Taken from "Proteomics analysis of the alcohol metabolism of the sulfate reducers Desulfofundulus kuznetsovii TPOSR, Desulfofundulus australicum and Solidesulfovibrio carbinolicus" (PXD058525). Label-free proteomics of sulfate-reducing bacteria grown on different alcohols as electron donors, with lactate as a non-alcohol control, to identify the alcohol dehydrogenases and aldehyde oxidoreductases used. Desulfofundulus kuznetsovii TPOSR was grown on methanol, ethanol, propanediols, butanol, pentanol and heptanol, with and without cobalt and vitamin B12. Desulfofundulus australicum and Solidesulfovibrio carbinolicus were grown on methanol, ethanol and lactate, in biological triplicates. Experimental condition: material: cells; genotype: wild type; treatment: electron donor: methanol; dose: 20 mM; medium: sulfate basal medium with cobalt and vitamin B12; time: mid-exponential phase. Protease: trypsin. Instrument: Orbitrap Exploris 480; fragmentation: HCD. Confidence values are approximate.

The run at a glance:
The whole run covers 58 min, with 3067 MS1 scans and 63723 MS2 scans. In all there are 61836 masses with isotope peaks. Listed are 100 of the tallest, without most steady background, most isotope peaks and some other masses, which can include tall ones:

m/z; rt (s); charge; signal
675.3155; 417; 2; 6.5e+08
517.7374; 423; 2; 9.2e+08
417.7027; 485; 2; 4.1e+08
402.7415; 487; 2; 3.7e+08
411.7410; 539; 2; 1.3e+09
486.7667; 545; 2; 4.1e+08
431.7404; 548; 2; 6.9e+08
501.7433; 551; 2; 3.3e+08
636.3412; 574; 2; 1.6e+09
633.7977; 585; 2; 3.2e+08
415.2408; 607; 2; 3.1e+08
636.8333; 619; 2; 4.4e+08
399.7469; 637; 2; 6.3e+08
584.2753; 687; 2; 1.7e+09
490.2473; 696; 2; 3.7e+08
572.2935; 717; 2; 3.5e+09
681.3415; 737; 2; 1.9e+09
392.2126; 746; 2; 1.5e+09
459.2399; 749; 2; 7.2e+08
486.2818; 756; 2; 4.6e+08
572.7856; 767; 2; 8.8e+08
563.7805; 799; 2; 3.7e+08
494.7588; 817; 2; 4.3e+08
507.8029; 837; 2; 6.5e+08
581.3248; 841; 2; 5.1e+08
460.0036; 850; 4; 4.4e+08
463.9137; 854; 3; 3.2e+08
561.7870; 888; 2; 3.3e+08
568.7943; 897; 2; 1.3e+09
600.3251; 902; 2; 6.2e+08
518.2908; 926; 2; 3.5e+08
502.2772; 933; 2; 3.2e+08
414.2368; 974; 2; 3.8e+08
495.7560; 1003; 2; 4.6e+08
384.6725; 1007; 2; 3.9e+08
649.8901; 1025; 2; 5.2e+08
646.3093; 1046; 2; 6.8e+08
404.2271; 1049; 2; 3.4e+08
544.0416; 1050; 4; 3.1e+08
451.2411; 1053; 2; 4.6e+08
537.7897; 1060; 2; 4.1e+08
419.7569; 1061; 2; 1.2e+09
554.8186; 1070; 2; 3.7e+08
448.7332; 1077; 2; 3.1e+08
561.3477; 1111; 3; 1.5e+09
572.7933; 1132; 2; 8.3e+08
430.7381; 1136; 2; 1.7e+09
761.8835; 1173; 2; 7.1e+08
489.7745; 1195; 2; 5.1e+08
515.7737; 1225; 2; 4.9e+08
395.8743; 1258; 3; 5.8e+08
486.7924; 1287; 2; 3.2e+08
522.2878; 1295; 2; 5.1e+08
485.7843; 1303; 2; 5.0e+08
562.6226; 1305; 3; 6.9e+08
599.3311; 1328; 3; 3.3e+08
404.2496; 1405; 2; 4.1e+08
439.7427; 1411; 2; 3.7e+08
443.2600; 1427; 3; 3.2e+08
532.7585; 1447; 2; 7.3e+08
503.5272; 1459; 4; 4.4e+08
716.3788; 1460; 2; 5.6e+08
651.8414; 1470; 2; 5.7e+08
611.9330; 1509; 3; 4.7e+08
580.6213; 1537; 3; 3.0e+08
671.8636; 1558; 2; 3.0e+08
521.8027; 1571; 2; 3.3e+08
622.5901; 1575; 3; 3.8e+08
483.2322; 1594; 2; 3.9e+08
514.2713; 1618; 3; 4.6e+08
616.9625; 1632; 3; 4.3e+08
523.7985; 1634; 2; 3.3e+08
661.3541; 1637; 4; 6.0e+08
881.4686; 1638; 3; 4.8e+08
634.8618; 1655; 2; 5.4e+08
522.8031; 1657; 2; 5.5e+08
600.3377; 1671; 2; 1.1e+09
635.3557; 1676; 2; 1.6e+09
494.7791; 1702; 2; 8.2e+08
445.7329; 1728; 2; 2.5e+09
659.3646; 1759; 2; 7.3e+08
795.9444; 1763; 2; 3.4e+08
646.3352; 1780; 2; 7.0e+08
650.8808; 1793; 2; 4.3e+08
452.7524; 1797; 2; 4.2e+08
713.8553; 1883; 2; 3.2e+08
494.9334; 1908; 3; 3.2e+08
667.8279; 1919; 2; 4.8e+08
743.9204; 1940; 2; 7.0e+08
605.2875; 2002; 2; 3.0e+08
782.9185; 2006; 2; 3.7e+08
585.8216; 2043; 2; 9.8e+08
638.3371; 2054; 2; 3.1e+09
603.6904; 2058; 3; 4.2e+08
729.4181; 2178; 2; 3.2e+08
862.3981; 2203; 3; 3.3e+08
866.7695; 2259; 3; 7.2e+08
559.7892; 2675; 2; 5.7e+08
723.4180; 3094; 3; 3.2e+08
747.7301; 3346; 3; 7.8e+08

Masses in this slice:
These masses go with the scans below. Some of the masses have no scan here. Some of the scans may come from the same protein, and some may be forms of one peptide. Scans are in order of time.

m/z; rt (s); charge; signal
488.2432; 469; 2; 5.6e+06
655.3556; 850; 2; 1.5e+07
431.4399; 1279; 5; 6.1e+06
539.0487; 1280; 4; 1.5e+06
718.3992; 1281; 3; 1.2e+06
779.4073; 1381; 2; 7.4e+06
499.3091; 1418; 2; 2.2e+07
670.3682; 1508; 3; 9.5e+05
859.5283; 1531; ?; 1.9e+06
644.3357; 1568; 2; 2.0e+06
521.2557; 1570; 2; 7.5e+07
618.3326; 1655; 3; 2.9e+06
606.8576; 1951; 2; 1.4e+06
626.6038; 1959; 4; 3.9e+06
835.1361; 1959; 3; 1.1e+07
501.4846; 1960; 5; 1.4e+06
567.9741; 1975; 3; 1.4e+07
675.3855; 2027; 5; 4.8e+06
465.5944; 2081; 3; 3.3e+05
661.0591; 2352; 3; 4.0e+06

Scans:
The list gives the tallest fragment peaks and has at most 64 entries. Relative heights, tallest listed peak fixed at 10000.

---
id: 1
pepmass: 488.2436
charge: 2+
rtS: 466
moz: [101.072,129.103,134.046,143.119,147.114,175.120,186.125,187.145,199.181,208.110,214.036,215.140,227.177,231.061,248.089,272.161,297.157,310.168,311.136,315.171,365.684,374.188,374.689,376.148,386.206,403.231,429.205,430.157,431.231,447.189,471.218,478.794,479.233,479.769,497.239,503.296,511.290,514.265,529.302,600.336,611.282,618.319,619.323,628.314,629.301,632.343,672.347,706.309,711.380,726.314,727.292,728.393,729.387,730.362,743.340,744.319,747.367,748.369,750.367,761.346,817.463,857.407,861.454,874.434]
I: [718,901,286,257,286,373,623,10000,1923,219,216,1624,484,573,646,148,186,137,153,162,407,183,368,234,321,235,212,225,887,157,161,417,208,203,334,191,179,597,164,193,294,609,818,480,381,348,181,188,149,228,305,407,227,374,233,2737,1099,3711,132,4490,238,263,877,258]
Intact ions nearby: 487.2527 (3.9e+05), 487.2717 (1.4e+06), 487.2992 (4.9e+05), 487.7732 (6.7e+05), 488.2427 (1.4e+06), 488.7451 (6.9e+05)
Match: TLGKEAQND [99%]
Peaks accounted for: [(101.072, "imm(Q)"), (134.046, "y1"), (186.125, "internal-GK"), (187.145, "a2"), (215.140, "b2"), (231.061, "y2-NH3"), (248.089, "y2"), (272.161, "b3"), (297.157, "internal-GKE-H2O"), (315.171, "internal-GKE"), (376.148, "y3"), (386.206, "internal-GKEA"), (429.205, "y8-NH3++"), (430.157, "y4-NH3"), (447.189, "y4"), (479.233, "precursor-H2O++"), (511.290, "b5-H2O"), (529.302, "b5"), (600.336, "b6"), (711.380, "b7-NH3"), (728.393, "b7"), (743.340, "y7-H2O"), (744.319, "y7-NH3"), (761.346, "y7"), (857.407, "y8-NH3"), (874.434, "y8")]

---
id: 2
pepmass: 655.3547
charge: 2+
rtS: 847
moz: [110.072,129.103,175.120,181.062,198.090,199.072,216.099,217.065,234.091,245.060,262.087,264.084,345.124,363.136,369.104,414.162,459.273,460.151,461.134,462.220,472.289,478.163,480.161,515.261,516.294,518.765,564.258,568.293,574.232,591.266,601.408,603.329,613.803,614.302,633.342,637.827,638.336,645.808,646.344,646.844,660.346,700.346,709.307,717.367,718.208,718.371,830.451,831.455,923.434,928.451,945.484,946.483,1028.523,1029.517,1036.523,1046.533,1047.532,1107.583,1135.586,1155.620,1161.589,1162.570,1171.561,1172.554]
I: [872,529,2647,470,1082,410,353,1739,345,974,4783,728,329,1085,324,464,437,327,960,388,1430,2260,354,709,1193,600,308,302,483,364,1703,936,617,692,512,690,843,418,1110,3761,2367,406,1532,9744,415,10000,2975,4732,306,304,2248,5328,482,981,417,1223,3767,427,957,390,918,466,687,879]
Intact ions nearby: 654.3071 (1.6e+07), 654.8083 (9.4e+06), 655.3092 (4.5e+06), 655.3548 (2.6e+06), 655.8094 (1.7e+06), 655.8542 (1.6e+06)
Match: HGGDRADLTIVR [90%]
Peaks accounted for: [(110.072, "imm(H)"), (175.120, "y1"), (462.220, "b9++"), (472.289, "y8++"), (518.765, "b10++"), (568.293, "b11++"), (601.408, "y5"), (646.344, "precursor-H2O++"), (646.844, "precursor-NH3++"), (709.307, "b7"), (923.434, "b9"), (1036.523, "b10"), (1135.586, "b11"), (1155.620, "y11-NH3")]
Probable co-eluting peptide: M(+15.99)NTDLGGSGGNLR [z=2] - b2 262.087, b3 363.136, b4 478.163, y5 516.294, y7 660.346, y8 717.367, y9 830.451, y10 945.484, y11 1046.533

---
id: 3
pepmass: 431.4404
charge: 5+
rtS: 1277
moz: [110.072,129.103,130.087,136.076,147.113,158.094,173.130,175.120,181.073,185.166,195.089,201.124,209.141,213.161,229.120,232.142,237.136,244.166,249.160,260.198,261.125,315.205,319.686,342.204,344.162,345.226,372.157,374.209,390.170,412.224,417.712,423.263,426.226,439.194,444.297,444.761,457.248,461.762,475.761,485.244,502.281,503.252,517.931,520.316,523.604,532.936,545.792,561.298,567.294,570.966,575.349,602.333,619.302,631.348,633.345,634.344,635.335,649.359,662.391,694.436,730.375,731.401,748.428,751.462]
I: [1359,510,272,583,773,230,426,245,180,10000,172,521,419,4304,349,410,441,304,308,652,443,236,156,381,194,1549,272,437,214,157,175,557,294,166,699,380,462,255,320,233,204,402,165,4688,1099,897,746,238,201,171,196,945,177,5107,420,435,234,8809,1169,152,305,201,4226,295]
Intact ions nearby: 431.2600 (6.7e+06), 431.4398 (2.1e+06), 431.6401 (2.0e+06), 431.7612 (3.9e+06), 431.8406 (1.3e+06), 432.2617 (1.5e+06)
Match: HVSDKVNAVISDHGHIVLGR [99%]
Peaks accounted for: [(110.072, "imm(H)"), (158.094, "y1-NH3"), (175.120, "y1"), (209.141, "a2"), (232.142, "y2"), (237.136, "b2"), (345.226, "y3"), (417.712, "b8-NH3++"), (426.226, "b8++"), (439.194, "b4"), (444.297, "y4"), (444.761, "y8++"), (475.761, "b9++"), (502.281, "y9++"), (532.936, "b15+++"), (545.792, "y10++"), (567.294, "b5"), (602.333, "y11++"), (694.436, "y6"), (730.375, "b14++"), (751.462, "y7")]

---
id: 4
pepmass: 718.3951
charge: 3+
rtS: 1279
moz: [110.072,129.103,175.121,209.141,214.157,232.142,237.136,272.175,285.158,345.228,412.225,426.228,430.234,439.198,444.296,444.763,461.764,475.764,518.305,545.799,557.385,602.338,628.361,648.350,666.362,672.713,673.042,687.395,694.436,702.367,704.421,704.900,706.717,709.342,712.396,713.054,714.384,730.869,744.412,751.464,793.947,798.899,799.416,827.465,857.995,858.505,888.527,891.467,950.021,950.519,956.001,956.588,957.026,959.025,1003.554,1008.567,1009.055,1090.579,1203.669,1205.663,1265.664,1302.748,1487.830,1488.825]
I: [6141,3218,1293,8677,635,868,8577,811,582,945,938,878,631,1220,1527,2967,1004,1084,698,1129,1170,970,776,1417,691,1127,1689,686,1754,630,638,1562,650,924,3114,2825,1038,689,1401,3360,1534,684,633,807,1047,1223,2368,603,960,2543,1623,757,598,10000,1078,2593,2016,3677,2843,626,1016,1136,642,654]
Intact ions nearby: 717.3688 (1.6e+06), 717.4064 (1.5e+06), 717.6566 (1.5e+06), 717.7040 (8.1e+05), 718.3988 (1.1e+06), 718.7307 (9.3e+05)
The same neutral mass as scan 3, in a different charge state and at about the same time. Recurring here: that scan's y2, y3, y4, y6, y7, y8++, y10++ and y11++.
Match: HVSDKVNAVISDHGHIVLGR [99%]
Peaks accounted for: [(110.072, "imm(H)"), (175.121, "y1"), (209.141, "a2"), (232.142, "y2"), (237.136, "b2"), (285.158, "internal-VNA"), (345.228, "y3"), (426.228, "b8++"), (430.234, "internal-VSDK"), (439.198, "b4"), (444.296, "y4"), (444.763, "y8++"), (475.764, "b9++"), (545.799, "y10++"), (557.385, "y5"), (602.338, "y11++"), (648.350, "b6-H2O"), (666.362, "b6"), (672.713, "y19+++"), (673.042, "y19+++ 13C"), (687.395, "y13++"), (694.436, "y6"), (712.396, "precursor-H2O+++"), (744.412, "y14++"), (751.464, "y7"), (793.947, "y15++"), (798.899, "b15++"), (857.995, "y16++"), (888.527, "y8"), (950.021, "y18-H2O++"), (950.519, "b9"), (959.025, "y18++"), (1003.554, "y9"), (1008.567, "y19++"), (1090.579, "y10"), (1203.669, "y11"), (1265.664, "b12"), (1302.748, "y12"), (1487.830, "y14"), (1488.825, "y14 13C")]

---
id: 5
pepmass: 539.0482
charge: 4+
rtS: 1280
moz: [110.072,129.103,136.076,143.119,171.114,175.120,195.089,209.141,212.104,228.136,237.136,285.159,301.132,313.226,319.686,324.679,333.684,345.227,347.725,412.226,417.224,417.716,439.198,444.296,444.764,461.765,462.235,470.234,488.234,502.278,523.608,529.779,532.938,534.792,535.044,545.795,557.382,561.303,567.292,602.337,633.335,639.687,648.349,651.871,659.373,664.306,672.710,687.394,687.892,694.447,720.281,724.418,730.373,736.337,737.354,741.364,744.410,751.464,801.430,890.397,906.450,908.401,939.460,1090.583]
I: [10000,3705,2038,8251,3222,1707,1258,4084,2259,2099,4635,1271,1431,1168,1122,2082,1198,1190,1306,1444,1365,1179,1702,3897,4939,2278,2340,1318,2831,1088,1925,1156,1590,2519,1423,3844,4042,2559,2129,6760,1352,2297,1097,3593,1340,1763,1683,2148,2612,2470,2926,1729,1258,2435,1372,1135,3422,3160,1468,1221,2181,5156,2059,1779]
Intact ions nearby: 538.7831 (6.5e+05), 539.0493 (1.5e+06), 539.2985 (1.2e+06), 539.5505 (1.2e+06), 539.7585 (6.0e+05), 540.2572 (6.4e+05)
The same neutral mass as scan 4, in a different charge state and at about the same time. The peaks in common include scan 4's y7, y8++, y10, y10++, y11++, y13++, y14++ and y19+++.
Match: HVSDKVNAVISDHGHIVLGR [99%]
Peaks accounted for: [(110.072, "imm(H)"), (143.119, "internal-AV-CO"), (171.114, "internal-AV"), (175.120, "y1"), (195.089, "internal-HG"), (209.141, "a2"), (237.136, "b2"), (285.159, "internal-VNA"), (324.679, "b6-H2O++"), (333.684, "b6++"), (345.227, "y3"), (347.725, "y6++"), (417.224, "b8-H2O++"), (417.716, "b8-NH3++"), (439.198, "b4"), (444.296, "y4"), (444.764, "y8++"), (502.278, "y9++"), (532.938, "b15+++"), (534.792, "precursor-NH3++++"), (535.044, "precursor-NH3++++ 13C"), (545.795, "y10++"), (557.382, "y5"), (567.292, "b5"), (602.337, "y11++"), (633.335, "b12++"), (639.687, "y18+++"), (648.349, "b6-H2O"), (651.871, "y12++"), (672.710, "y19+++"), (687.394, "y13++"), (687.892, "y13++ 13C"), (694.447, "y6"), (730.373, "b14++"), (744.410, "y14++"), (751.464, "y7"), (1090.583, "y10")]

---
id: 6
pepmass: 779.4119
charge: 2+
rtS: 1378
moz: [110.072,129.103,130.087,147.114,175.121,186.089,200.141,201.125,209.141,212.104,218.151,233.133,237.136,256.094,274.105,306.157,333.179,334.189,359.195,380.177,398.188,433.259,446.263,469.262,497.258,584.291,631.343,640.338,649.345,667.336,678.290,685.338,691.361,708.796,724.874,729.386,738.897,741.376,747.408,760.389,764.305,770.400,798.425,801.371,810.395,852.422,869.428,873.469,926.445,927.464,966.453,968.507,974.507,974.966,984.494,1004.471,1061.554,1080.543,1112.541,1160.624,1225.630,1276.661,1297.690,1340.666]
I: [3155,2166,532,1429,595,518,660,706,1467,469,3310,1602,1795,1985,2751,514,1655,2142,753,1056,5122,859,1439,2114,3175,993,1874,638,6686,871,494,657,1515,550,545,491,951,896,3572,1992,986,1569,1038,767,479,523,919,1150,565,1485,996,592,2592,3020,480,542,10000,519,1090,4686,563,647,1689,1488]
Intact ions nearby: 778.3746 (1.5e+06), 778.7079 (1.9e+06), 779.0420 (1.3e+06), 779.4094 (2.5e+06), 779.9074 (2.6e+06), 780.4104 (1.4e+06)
Match: M(+15.99)LHVSTIEGQLDAK [90%]
Peaks accounted for: [(110.072, "imm(H)"), (129.103, "y1-H2O"), (130.087, "y1-NH3"), (147.114, "y1"), (186.089, "internal-GQ"), (200.141, "y2-H2O"), (201.125, "y2-NH3"), (209.141, "internal-HV-CO"), (218.151, "y2"), (233.133, "a2"), (237.136, "internal-HV"), (333.179, "y3"), (334.189, "b3-CH4SO"), (380.177, "b3-H2O"), (398.188, "b3"), (433.259, "b4-CH4SO"), (446.263, "y4"), (469.262, "a4"), (497.258, "b4"), (584.291, "b5"), (631.343, "y6"), (640.338, "y12-H2O++"), (649.345, "y12++"), (667.336, "b6-H2O"), (685.338, "b6"), (747.408, "precursor-CH4SO++"), (760.389, "y7"), (770.400, "precursor-H2O++"), (798.425, "b7"), (873.469, "y8"), (927.464, "b8"), (984.494, "b9"), (1061.554, "y10"), (1112.541, "b10"), (1160.624, "y11"), (1225.630, "b11"), (1276.661, "b12-CH4SO"), (1297.690, "y12"), (1340.666, "b12")]

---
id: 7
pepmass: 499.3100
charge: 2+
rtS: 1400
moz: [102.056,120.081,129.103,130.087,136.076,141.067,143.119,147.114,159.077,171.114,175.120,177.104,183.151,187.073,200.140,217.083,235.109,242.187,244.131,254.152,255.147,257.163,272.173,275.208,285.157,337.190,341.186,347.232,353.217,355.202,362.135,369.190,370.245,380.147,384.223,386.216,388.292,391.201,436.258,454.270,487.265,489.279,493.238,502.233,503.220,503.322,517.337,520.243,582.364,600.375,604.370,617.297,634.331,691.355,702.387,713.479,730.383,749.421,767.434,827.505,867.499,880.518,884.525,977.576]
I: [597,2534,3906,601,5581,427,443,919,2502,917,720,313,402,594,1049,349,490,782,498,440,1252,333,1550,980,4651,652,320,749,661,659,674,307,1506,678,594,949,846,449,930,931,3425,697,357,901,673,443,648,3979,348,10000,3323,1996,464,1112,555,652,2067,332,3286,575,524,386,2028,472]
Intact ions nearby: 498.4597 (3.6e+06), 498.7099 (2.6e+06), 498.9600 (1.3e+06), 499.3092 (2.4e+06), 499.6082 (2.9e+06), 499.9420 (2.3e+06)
Match: LGNIPGVTVK [99%]
Peaks accounted for: [(129.103, "y1-H2O"), (130.087, "y1-NH3"), (143.119, "a2"), (147.114, "y1"), (171.114, "b2"), (254.152, "internal-PGV"), (257.163, "a3"), (285.157, "b3"), (347.232, "y3"), (355.202, "internal-PGVT"), (454.270, "internal-PGVTV"), (503.322, "y5"), (582.364, "y6-H2O"), (600.375, "y6"), (827.505, "y8"), (867.499, "y9-NH3"), (884.525, "y9")]
Probable co-eluting peptide: KDFEPLYSELKK [z=3] - b2 244.131, y2 275.208, y3 388.292, b3 391.201, y4 517.337, b4 520.243, y5 604.370, b5 617.297, b6 730.383, y6 767.434, y7 880.518, y8 977.576

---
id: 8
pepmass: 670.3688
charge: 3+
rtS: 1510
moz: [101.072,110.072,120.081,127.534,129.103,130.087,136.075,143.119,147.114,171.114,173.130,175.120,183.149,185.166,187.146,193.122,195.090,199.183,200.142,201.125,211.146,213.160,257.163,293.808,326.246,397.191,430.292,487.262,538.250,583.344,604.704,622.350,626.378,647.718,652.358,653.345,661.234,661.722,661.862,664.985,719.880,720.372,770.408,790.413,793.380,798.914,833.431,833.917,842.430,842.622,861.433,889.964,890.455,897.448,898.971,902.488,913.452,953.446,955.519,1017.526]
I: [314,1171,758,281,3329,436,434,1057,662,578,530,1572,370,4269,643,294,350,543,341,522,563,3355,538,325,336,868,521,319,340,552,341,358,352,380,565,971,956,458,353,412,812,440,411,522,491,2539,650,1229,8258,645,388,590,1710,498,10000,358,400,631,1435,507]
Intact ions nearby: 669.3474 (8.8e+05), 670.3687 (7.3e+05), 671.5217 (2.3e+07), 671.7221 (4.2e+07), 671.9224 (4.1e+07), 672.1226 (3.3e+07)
Match: VLLSGTSEELLANHDVRR [90%]
Peaks accounted for: [(110.072, "imm(H)"), (173.130, "internal-LS-CO"), (175.120, "y1"), (185.166, "a2"), (201.125, "internal-LS"), (213.160, "b2"), (326.246, "b3"), (430.292, "y3"), (719.880, "y12++"), (770.408, "y13++"), (790.413, "b15++"), (798.914, "y14++"), (833.431, "y15-H2O++"), (833.917, "y15-NH3++"), (842.430, "y15++"), (889.964, "y16-H2O++"), (890.455, "y16-NH3++"), (898.971, "y16++"), (955.519, "y17++")]

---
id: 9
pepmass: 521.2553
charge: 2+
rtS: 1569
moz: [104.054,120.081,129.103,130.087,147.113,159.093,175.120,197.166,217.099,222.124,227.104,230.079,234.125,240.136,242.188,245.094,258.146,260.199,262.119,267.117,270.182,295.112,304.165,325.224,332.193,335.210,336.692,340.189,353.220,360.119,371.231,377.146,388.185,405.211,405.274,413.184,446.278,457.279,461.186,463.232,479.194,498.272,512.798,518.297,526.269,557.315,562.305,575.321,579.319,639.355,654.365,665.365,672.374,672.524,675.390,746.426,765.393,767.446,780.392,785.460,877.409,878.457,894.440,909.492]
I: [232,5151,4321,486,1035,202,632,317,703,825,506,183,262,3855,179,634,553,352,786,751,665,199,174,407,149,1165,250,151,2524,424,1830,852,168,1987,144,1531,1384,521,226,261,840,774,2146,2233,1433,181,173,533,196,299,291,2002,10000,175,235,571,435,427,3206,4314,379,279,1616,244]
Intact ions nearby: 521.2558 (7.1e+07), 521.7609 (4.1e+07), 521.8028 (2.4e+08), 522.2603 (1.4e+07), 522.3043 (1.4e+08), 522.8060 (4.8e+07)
Match: FNDFITER [99%]
Peaks accounted for: [(120.081, "imm(F)"), (175.120, "y1"), (234.125, "a2"), (245.094, "b2-NH3"), (262.119, "b2"), (304.165, "y2"), (360.119, "b3-NH3"), (377.146, "b3"), (388.185, "y3-NH3"), (405.211, "y3"), (518.297, "y4"), (665.365, "y5"), (780.392, "y6"), (877.409, "y7-NH3"), (894.440, "y7")]
Probable co-eluting peptide: EKLPEWLK [z=2] - y1 147.113, b2 258.146, y2 260.199, b3 371.231, y3 446.278, y4 575.321, y5 672.374, y6 785.460

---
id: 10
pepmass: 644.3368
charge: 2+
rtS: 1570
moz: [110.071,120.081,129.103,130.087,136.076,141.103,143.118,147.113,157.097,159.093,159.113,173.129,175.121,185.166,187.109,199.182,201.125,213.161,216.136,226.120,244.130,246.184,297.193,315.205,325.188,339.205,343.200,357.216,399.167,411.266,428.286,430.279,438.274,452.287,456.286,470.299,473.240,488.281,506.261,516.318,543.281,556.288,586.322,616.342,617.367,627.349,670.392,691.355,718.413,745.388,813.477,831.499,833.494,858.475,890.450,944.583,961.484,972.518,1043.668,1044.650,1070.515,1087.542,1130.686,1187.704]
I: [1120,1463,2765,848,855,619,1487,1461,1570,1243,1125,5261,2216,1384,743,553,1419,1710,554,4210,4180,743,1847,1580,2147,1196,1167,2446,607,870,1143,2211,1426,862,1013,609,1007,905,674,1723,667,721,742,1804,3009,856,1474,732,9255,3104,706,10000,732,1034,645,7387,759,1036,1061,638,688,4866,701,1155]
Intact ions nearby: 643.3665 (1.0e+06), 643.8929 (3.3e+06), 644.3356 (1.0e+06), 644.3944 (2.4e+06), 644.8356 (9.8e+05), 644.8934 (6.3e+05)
Match: TVDNLEQAIER [99%]
Peaks accounted for: [(173.129, "a2"), (175.121, "y1"), (201.125, "b2"), (543.281, "b5"), (616.342, "y5"), (745.388, "y6"), (858.475, "y7"), (972.518, "y8"), (1070.515, "y9-NH3"), (1087.542, "y9")]

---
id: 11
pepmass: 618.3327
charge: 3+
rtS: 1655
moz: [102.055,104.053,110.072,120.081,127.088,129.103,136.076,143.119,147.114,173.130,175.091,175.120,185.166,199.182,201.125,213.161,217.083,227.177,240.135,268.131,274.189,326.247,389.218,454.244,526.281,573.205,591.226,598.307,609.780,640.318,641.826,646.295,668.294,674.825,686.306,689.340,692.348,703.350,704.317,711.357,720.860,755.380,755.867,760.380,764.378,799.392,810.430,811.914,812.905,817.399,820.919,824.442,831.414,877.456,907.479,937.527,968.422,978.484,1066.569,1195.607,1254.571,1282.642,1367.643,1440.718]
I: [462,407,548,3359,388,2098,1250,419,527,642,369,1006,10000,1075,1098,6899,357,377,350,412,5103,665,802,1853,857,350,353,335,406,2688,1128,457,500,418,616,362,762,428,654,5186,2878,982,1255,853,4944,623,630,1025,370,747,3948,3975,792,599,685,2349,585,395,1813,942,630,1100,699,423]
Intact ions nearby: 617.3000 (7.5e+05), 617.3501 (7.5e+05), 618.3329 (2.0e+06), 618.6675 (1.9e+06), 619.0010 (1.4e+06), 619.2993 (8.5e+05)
Compared with scan 8, this peptide measures about 156.11 Da lighter. The peaks in common include that scan's b2, b3 and y1. Shifted by that mass, divided by the ion's charge: scan 8's y3 to 274.189 (y2 here), y12++ to 641.826 (y11++ here), y13++ to 692.348 (y12++ here), y14++ to 720.860 (y13++ here), y15++ to 764.378 (y14++ here).
Match: VLLSGTSEELLANHDVR [99%]
Peaks accounted for: [(102.055, "imm(E)"), (110.072, "imm(H)"), (173.130, "internal-LS-CO"), (175.120, "y1"), (185.166, "a2"), (199.182, "internal-LL-CO"), (201.125, "internal-LS"), (213.161, "b2"), (217.083, "internal-SE"), (227.177, "internal-LL"), (274.189, "y2"), (326.247, "b3"), (389.218, "y3"), (526.281, "y4"), (598.307, "y10++"), (640.318, "y5"), (641.826, "y11++"), (692.348, "y12++"), (711.357, "y6"), (720.860, "y13++"), (755.380, "y14-H2O++"), (755.867, "y14-NH3++"), (764.378, "y14++"), (811.914, "y15-H2O++"), (820.919, "y15++"), (824.442, "y7"), (877.456, "y16++"), (937.527, "y8"), (1066.569, "y9"), (1195.607, "y10"), (1282.642, "y11"), (1440.718, "y13")]

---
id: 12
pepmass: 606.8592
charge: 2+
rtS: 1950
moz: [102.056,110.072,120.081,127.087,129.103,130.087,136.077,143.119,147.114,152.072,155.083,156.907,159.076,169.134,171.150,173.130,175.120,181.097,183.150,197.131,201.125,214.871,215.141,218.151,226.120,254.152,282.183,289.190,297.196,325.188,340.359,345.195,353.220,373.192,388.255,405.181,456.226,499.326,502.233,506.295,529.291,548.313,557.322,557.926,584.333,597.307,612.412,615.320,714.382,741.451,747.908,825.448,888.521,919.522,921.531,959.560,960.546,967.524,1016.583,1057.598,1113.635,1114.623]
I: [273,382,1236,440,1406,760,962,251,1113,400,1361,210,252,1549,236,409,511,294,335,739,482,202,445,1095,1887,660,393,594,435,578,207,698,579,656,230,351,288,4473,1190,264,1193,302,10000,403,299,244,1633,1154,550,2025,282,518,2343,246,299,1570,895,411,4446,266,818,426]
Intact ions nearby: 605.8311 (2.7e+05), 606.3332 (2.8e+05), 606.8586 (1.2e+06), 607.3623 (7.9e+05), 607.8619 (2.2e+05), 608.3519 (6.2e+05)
Match: VPGAFEIPLAAK [99%]
Peaks accounted for: [(102.056, "imm(E)"), (120.081, "imm(F)"), (127.087, "internal-PG-CO"), (129.103, "y1-H2O"), (130.087, "y1-NH3"), (147.114, "y1"), (155.083, "internal-PG"), (169.134, "a2"), (197.131, "b2"), (201.125, "y2-NH3"), (218.151, "y2"), (226.120, "internal-PGA"), (254.152, "b3"), (282.183, "internal-PLA"), (289.190, "y3"), (297.196, "a4"), (325.188, "b4"), (353.220, "internal-PLAA"), (373.192, "internal-PGAF"), (405.181, "internal-GAFE"), (499.326, "y5"), (502.233, "internal-PGAFE"), (548.313, "y11-H2O++"), (557.322, "y11++"), (612.412, "y6"), (615.320, "internal-PGAFEI"), (714.382, "b7"), (741.451, "y7"), (888.521, "y8"), (959.560, "y9"), (1016.583, "y10"), (1113.635, "y11")]

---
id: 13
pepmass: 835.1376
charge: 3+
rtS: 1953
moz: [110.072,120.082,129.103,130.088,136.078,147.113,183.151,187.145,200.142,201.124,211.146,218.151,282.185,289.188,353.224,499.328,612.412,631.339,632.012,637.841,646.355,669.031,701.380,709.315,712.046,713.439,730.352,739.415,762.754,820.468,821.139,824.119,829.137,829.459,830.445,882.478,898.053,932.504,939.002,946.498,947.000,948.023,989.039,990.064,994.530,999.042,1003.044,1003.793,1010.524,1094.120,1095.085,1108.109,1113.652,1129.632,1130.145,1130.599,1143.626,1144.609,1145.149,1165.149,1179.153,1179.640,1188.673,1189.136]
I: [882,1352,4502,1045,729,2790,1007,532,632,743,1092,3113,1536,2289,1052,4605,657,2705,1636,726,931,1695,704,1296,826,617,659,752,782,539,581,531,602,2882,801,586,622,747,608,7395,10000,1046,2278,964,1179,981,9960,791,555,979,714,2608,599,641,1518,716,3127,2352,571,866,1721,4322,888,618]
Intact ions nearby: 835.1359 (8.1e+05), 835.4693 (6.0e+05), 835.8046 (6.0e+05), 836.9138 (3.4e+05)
Relative to scan 12, this peptide measures about 1290.69 Da heavier. The peaks in common include that scan's y1, y2, y3, y5, y6 and y11.
Match: HGGDRADLTIVRVPGAFEIPLAAK [90%]
Peaks accounted for: [(110.072, "imm(H)"), (120.082, "imm(F)"), (129.103, "y1-H2O"), (130.088, "y1-NH3"), (147.113, "y1"), (183.151, "internal-IP-CO"), (200.142, "y2-H2O"), (201.124, "y2-NH3"), (211.146, "internal-IP"), (218.151, "y2"), (282.185, "internal-PLA"), (289.188, "y3"), (499.328, "y5"), (612.412, "y6"), (637.841, "b12-NH3++"), (646.355, "b12++"), (709.315, "b7"), (829.137, "precursor-H2O+++"), (829.459, "precursor-NH3+++"), (898.053, "y17++"), (946.498, "b18++"), (947.000, "b18++ 13C"), (994.530, "b19-NH3++"), (1003.044, "b19++"), (1108.109, "b21++"), (1113.652, "y11"), (1143.626, "b22++"), (1179.153, "b23++")]

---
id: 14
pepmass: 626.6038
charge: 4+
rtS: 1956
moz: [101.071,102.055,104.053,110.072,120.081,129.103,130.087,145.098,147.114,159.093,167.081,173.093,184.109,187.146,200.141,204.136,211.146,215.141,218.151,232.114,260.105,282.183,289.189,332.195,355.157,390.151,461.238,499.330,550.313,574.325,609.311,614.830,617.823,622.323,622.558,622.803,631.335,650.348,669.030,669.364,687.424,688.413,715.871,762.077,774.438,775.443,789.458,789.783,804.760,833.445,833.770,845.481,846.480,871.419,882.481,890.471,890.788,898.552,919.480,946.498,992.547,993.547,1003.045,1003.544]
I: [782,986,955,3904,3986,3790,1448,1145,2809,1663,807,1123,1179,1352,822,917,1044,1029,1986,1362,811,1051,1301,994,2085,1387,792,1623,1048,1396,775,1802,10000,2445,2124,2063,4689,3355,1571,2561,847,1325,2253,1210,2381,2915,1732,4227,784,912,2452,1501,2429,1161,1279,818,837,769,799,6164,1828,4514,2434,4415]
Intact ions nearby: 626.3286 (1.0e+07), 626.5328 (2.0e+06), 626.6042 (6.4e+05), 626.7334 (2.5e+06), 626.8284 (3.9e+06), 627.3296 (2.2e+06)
The same neutral mass as scan 13, at another charge and at about the same time. Shared peaks include scan 13's b18++, b19++, y1, y2, y3 and y5.
Match: HGGDRADLTIVRVPGAFEIPLAAK [90%]
Peaks accounted for: [(102.055, "imm(E)"), (110.072, "imm(H)"), (120.081, "imm(F)"), (129.103, "y1-H2O"), (130.087, "y1-NH3"), (145.098, "y3++"), (147.114, "y1"), (200.141, "y2-H2O"), (218.151, "y2"), (282.183, "internal-PLA"), (289.189, "y3"), (355.157, "b7++"), (499.330, "y5"), (631.335, "b18+++"), (669.030, "b19+++"), (669.364, "b19+++ 13C"), (946.498, "b18++"), (1003.045, "b19++"), (1003.544, "b19++ 13C")]
Probable co-eluting peptide: QMFASLLEQGK [z=2] - y2 204.136, y3 332.195, y4 461.238, y5 574.325, y7 774.438, y8 845.481, y9 992.547

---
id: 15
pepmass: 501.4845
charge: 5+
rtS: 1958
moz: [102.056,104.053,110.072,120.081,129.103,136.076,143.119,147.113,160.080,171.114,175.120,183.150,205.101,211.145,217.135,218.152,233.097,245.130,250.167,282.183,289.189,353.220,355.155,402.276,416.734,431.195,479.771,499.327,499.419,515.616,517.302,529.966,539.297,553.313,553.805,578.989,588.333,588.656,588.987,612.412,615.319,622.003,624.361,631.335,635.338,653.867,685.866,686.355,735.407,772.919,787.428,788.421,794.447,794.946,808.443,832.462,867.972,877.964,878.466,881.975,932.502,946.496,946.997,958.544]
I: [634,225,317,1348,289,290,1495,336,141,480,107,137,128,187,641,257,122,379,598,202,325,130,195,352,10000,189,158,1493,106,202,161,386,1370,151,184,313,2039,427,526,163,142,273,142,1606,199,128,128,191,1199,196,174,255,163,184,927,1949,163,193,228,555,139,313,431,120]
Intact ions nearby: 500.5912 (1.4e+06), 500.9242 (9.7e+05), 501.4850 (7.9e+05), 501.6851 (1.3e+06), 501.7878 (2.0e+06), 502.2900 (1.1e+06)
Same neutral mass as scan 14, at another charge and at about the same time. The peaks in common include scan 14's b7++, b18++, b18+++, y1, y2, y3 and y5.
Match: HGGDRADLTIVRVPGAFEIPLAAK [90%]
Peaks accounted for: [(102.056, "imm(E)"), (110.072, "imm(H)"), (120.081, "imm(F)"), (129.103, "y1-H2O"), (147.113, "y1"), (218.152, "y2"), (250.167, "y5++"), (282.183, "internal-PLA"), (289.189, "y3"), (353.220, "internal-PLAA"), (355.155, "b7++"), (402.276, "y4"), (499.327, "y5"), (515.616, "b15+++"), (539.297, "b16+++"), (612.412, "y6"), (615.319, "internal-PGAFEI"), (631.335, "b18+++"), (735.407, "b14-H2O++"), (772.919, "b15++"), (808.443, "b16++"), (881.975, "b17++"), (946.496, "b18++"), (946.997, "b18++ 13C")]

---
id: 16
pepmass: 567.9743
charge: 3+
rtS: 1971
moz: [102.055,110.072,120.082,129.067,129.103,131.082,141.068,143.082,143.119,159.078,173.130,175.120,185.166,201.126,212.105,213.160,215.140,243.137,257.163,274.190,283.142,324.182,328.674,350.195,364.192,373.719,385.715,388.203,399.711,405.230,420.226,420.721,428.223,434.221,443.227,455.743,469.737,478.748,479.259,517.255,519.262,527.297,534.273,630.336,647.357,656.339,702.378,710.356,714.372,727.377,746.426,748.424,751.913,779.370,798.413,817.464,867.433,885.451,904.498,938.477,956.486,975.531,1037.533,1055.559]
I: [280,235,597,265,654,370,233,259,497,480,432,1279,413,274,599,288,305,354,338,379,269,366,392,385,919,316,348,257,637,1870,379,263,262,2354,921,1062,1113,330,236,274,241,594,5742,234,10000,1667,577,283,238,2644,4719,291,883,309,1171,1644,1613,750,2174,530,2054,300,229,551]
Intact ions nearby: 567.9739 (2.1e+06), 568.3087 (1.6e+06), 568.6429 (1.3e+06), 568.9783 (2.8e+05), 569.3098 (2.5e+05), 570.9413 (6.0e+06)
Match: AGNKGVEAASAVLEMVR [99%]
Peaks accounted for: [(102.055, "imm(E)"), (129.067, "b2"), (131.082, "internal-AS-CO"), (141.068, "internal-AS-H2O"), (143.082, "internal-AA"), (159.078, "internal-AS"), (175.120, "y1"), (185.166, "internal-VL-CO"), (213.160, "internal-VL"), (215.140, "internal-LE-CO"), (243.137, "internal-LE"), (257.163, "y2-NH3"), (274.190, "y2"), (324.182, "y5++"), (328.674, "b7++"), (364.192, "b8++"), (373.719, "y6++"), (388.203, "y3-NH3"), (399.711, "b9++"), (405.230, "y3"), (428.223, "b5"), (434.221, "b10-H2O++"), (443.227, "b10++"), (469.737, "b11-H2O++"), (478.748, "b11++"), (527.297, "b6"), (534.273, "y4"), (630.336, "y5-NH3"), (647.357, "y5"), (656.339, "b7"), (710.356, "b8-NH3"), (727.377, "b8"), (746.426, "y6"), (798.413, "b9"), (817.464, "y7"), (867.433, "b10-H2O"), (885.451, "b10"), (904.498, "y8"), (938.477, "b11-H2O"), (956.486, "b11"), (975.531, "y9"), (1037.533, "b12-H2O"), (1055.559, "b12")]

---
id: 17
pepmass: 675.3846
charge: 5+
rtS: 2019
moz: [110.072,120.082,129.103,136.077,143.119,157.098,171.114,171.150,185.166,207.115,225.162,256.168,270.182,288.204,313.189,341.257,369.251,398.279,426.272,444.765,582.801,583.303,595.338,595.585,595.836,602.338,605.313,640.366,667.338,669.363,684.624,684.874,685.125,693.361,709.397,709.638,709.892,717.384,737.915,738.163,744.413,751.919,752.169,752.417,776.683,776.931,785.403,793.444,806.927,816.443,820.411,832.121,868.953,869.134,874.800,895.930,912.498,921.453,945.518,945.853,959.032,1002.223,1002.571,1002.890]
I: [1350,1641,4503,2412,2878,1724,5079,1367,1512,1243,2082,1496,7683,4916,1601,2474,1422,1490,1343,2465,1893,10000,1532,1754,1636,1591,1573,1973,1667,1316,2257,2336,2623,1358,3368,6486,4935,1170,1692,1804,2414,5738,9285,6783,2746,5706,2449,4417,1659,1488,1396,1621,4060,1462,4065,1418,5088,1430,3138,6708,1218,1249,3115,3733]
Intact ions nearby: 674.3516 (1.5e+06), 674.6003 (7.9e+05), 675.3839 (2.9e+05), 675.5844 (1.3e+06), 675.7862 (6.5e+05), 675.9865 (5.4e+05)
Compared with scan 5, the neutral mass is about 1219.72 Da heavier. Shared peaks include that scan's y8++, y11++ and y14++.
Match: IGVVGIVIEDPKHVSDKVNAVISDHGHIVLGR [90%]
Peaks accounted for: [(110.072, "imm(H)"), (143.119, "a2"), (171.114, "b2"), (256.168, "internal-GVV"), (270.182, "b3"), (313.189, "internal-GVVG"), (341.257, "a4"), (369.251, "b4"), (398.279, "a5"), (426.272, "b5"), (444.765, "y8++"), (602.338, "y11++"), (744.413, "y14++"), (793.444, "y22+++"), (912.498, "y25+++"), (945.518, "y26+++"), (945.853, "y26+++ 13C"), (959.032, "y18++"), (1002.223, "y28+++")]

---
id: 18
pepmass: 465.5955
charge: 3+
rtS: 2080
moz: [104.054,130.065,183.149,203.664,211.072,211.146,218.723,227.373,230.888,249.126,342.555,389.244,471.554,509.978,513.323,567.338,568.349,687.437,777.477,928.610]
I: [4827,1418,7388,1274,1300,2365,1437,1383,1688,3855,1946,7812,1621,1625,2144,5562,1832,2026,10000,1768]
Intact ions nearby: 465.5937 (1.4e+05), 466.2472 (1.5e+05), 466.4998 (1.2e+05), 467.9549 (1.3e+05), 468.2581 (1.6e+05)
Match: EFMPLPIALAHR [60%]
Peaks accounted for: [(104.054, "imm(M)"), (183.149, "internal-PL-CO"), (211.146, "internal-PL"), (249.126, "a2"), (389.244, "y7++"), (567.338, "y5"), (777.477, "y7")]

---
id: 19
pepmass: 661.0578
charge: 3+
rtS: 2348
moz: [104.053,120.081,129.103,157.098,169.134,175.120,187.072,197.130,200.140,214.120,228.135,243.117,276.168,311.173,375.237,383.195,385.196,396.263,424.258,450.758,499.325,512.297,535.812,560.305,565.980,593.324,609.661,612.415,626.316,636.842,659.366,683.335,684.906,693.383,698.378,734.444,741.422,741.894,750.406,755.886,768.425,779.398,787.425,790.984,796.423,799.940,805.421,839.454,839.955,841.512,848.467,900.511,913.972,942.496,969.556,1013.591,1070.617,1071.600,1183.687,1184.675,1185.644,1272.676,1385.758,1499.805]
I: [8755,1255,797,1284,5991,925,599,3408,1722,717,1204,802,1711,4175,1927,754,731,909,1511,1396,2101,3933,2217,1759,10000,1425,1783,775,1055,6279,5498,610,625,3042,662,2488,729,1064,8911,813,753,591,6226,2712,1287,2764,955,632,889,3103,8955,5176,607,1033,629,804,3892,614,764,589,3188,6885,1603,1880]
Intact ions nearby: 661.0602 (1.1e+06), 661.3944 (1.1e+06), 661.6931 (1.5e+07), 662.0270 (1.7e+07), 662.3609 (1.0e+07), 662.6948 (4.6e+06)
Against scan 13, the neutral mass is about 522.24 Da lighter. Shared peaks include scan 13's y5 and y6. Moved by the same mass: scan 13's b7 to 187.072 (b2 here).
Match: ADLTIVRVPGAFEIPLAAK [90%]
Peaks accounted for: [(120.081, "imm(F)"), (129.103, "y1-H2O"), (187.072, "b2"), (200.140, "y2-H2O"), (383.195, "b4-H2O"), (499.325, "y5"), (612.415, "y6"), (684.906, "y13++"), (734.444, "y14++"), (790.984, "y15++"), (841.512, "y16++")]
Probable co-eluting peptide: VGMPVNLSDGLLQFHVTR [z=3] - b2 157.098, y1 175.120, y2 276.168, y3 375.237, b4 385.196, y4 512.297, y5 659.366, y6 787.425, y7 900.511, y8 1013.591, y9 1070.617, y10 1185.644, y11 1272.676, y12 1385.758, y13 1499.805

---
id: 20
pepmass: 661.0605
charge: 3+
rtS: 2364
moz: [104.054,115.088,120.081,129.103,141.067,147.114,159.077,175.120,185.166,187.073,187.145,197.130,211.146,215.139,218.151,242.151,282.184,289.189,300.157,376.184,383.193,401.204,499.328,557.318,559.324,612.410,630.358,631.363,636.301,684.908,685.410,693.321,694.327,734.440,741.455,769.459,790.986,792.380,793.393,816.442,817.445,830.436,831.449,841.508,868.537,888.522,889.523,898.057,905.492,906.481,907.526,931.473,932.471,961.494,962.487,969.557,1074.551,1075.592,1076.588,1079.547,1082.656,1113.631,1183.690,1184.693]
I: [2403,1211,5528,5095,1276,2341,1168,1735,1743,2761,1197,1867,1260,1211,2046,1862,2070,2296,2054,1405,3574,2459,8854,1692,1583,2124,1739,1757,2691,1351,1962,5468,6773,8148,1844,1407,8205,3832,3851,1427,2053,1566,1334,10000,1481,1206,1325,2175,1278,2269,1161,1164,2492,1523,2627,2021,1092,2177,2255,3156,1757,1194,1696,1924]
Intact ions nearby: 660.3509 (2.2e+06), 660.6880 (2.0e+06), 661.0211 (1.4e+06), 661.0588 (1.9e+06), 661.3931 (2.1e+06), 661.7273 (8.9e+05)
Same precursor as scan 19 and at about the same time. Shared peaks include that scan's b2, y5, y6, y13++, y14++, y15++ and y16++.
Match: ADLTIVRVPGAFEIPLAAK [99%]
Peaks accounted for: [(120.081, "imm(F)"), (129.103, "y1-H2O"), (147.114, "y1"), (159.077, "a2"), (187.073, "b2"), (187.145, "internal-LT-CO"), (197.130, "internal-VP"), (211.146, "internal-IP"), (215.139, "internal-LT"), (218.151, "y2"), (282.184, "internal-PLA"), (289.189, "y3"), (300.157, "b3"), (383.193, "b4-H2O"), (401.204, "b4"), (499.328, "y5"), (557.318, "y11++"), (612.410, "y6"), (684.908, "y13++"), (685.410, "y13++ 13C"), (734.440, "y14++"), (741.455, "y7"), (769.459, "b7"), (790.986, "y15++"), (841.508, "y16++"), (868.537, "b8"), (888.522, "y8"), (889.523, "y8 13C"), (898.057, "y17++"), (1113.631, "y11")]

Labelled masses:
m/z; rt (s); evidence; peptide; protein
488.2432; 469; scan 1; TLGKEAQND; CopG family transcriptional regulator (A0A4P6HLC3)
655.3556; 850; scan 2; HGGDRADLTIVR; ribH
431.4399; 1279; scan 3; HVSDKVNAVISDHGHIVLGR; CopG family transcriptional regulator (A0A4P6HLC3)
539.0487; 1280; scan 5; HVSDKVNAVISDHGHIVLGR; CopG family transcriptional regulator (A0A4P6HLC3)
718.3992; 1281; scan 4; HVSDKVNAVISDHGHIVLGR; CopG family transcriptional regulator (A0A4P6HLC3)
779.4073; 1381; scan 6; M(+15.99)LHVSTIEGQLDAK; ribH
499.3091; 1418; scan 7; LGNIPGVTVK; CopG family transcriptional regulator (A0A4P6HLC3)
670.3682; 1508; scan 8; VLLSGTSEELLANHDVRR; livF
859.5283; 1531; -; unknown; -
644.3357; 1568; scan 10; TVDNLEQAIER; ribH
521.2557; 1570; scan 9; FNDFITER; ribH
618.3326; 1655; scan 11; VLLSGTSEELLANHDVR; livF
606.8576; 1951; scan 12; VPGAFEIPLAAK; ribH
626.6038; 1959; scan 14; HGGDRADLTIVRVPGAFEIPLAAK; ribH
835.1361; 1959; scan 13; HGGDRADLTIVRVPGAFEIPLAAK; ribH
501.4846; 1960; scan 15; HGGDRADLTIVRVPGAFEIPLAAK; ribH
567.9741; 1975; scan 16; AGNKGVEAASAVLEMVR; ribH
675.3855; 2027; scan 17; IGVVGIVIEDPKHVSDKVNAVISDHGHIVLGR; CopG family transcriptional regulator (A0A4P6HLC3)
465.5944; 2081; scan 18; EFMPLPIALAHR (uncertain); metK, if the peptide is right
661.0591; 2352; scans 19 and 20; ADLTIVRVPGAFEIPLAAK; ribH

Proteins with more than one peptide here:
- Scans 1, 3, 4, 5, 7 and 17: 4 peptides of CopG family transcriptional regulator (C3Y92_05410, A0A4P6HLC3, Solidesulfovibrio carbinolicus). These scans cover residues 5-36, 67-76 and 83-91 of its 91 residues.
- Scans 2, 6, 9, 10, 12, 13, 14, 15, 16, 19 and 20: 8 peptides of 6,7-dimethyl-8-ribityllumazine synthase (ribH, A0A4P6I4W3, Solidesulfovibrio carbinolicus). These scans cover residues 1-14, 25-32, 44-67, 120-130 and 135-151 of its 156 residues.
- Scans 8 and 11: 2 peptides of Branched-chain amino acid ABC transporter ATP-binding protein (livF, A0A4P6HHA7, Solidesulfovibrio carbinolicus). These scans cover residues 213-230 of its 239 residues.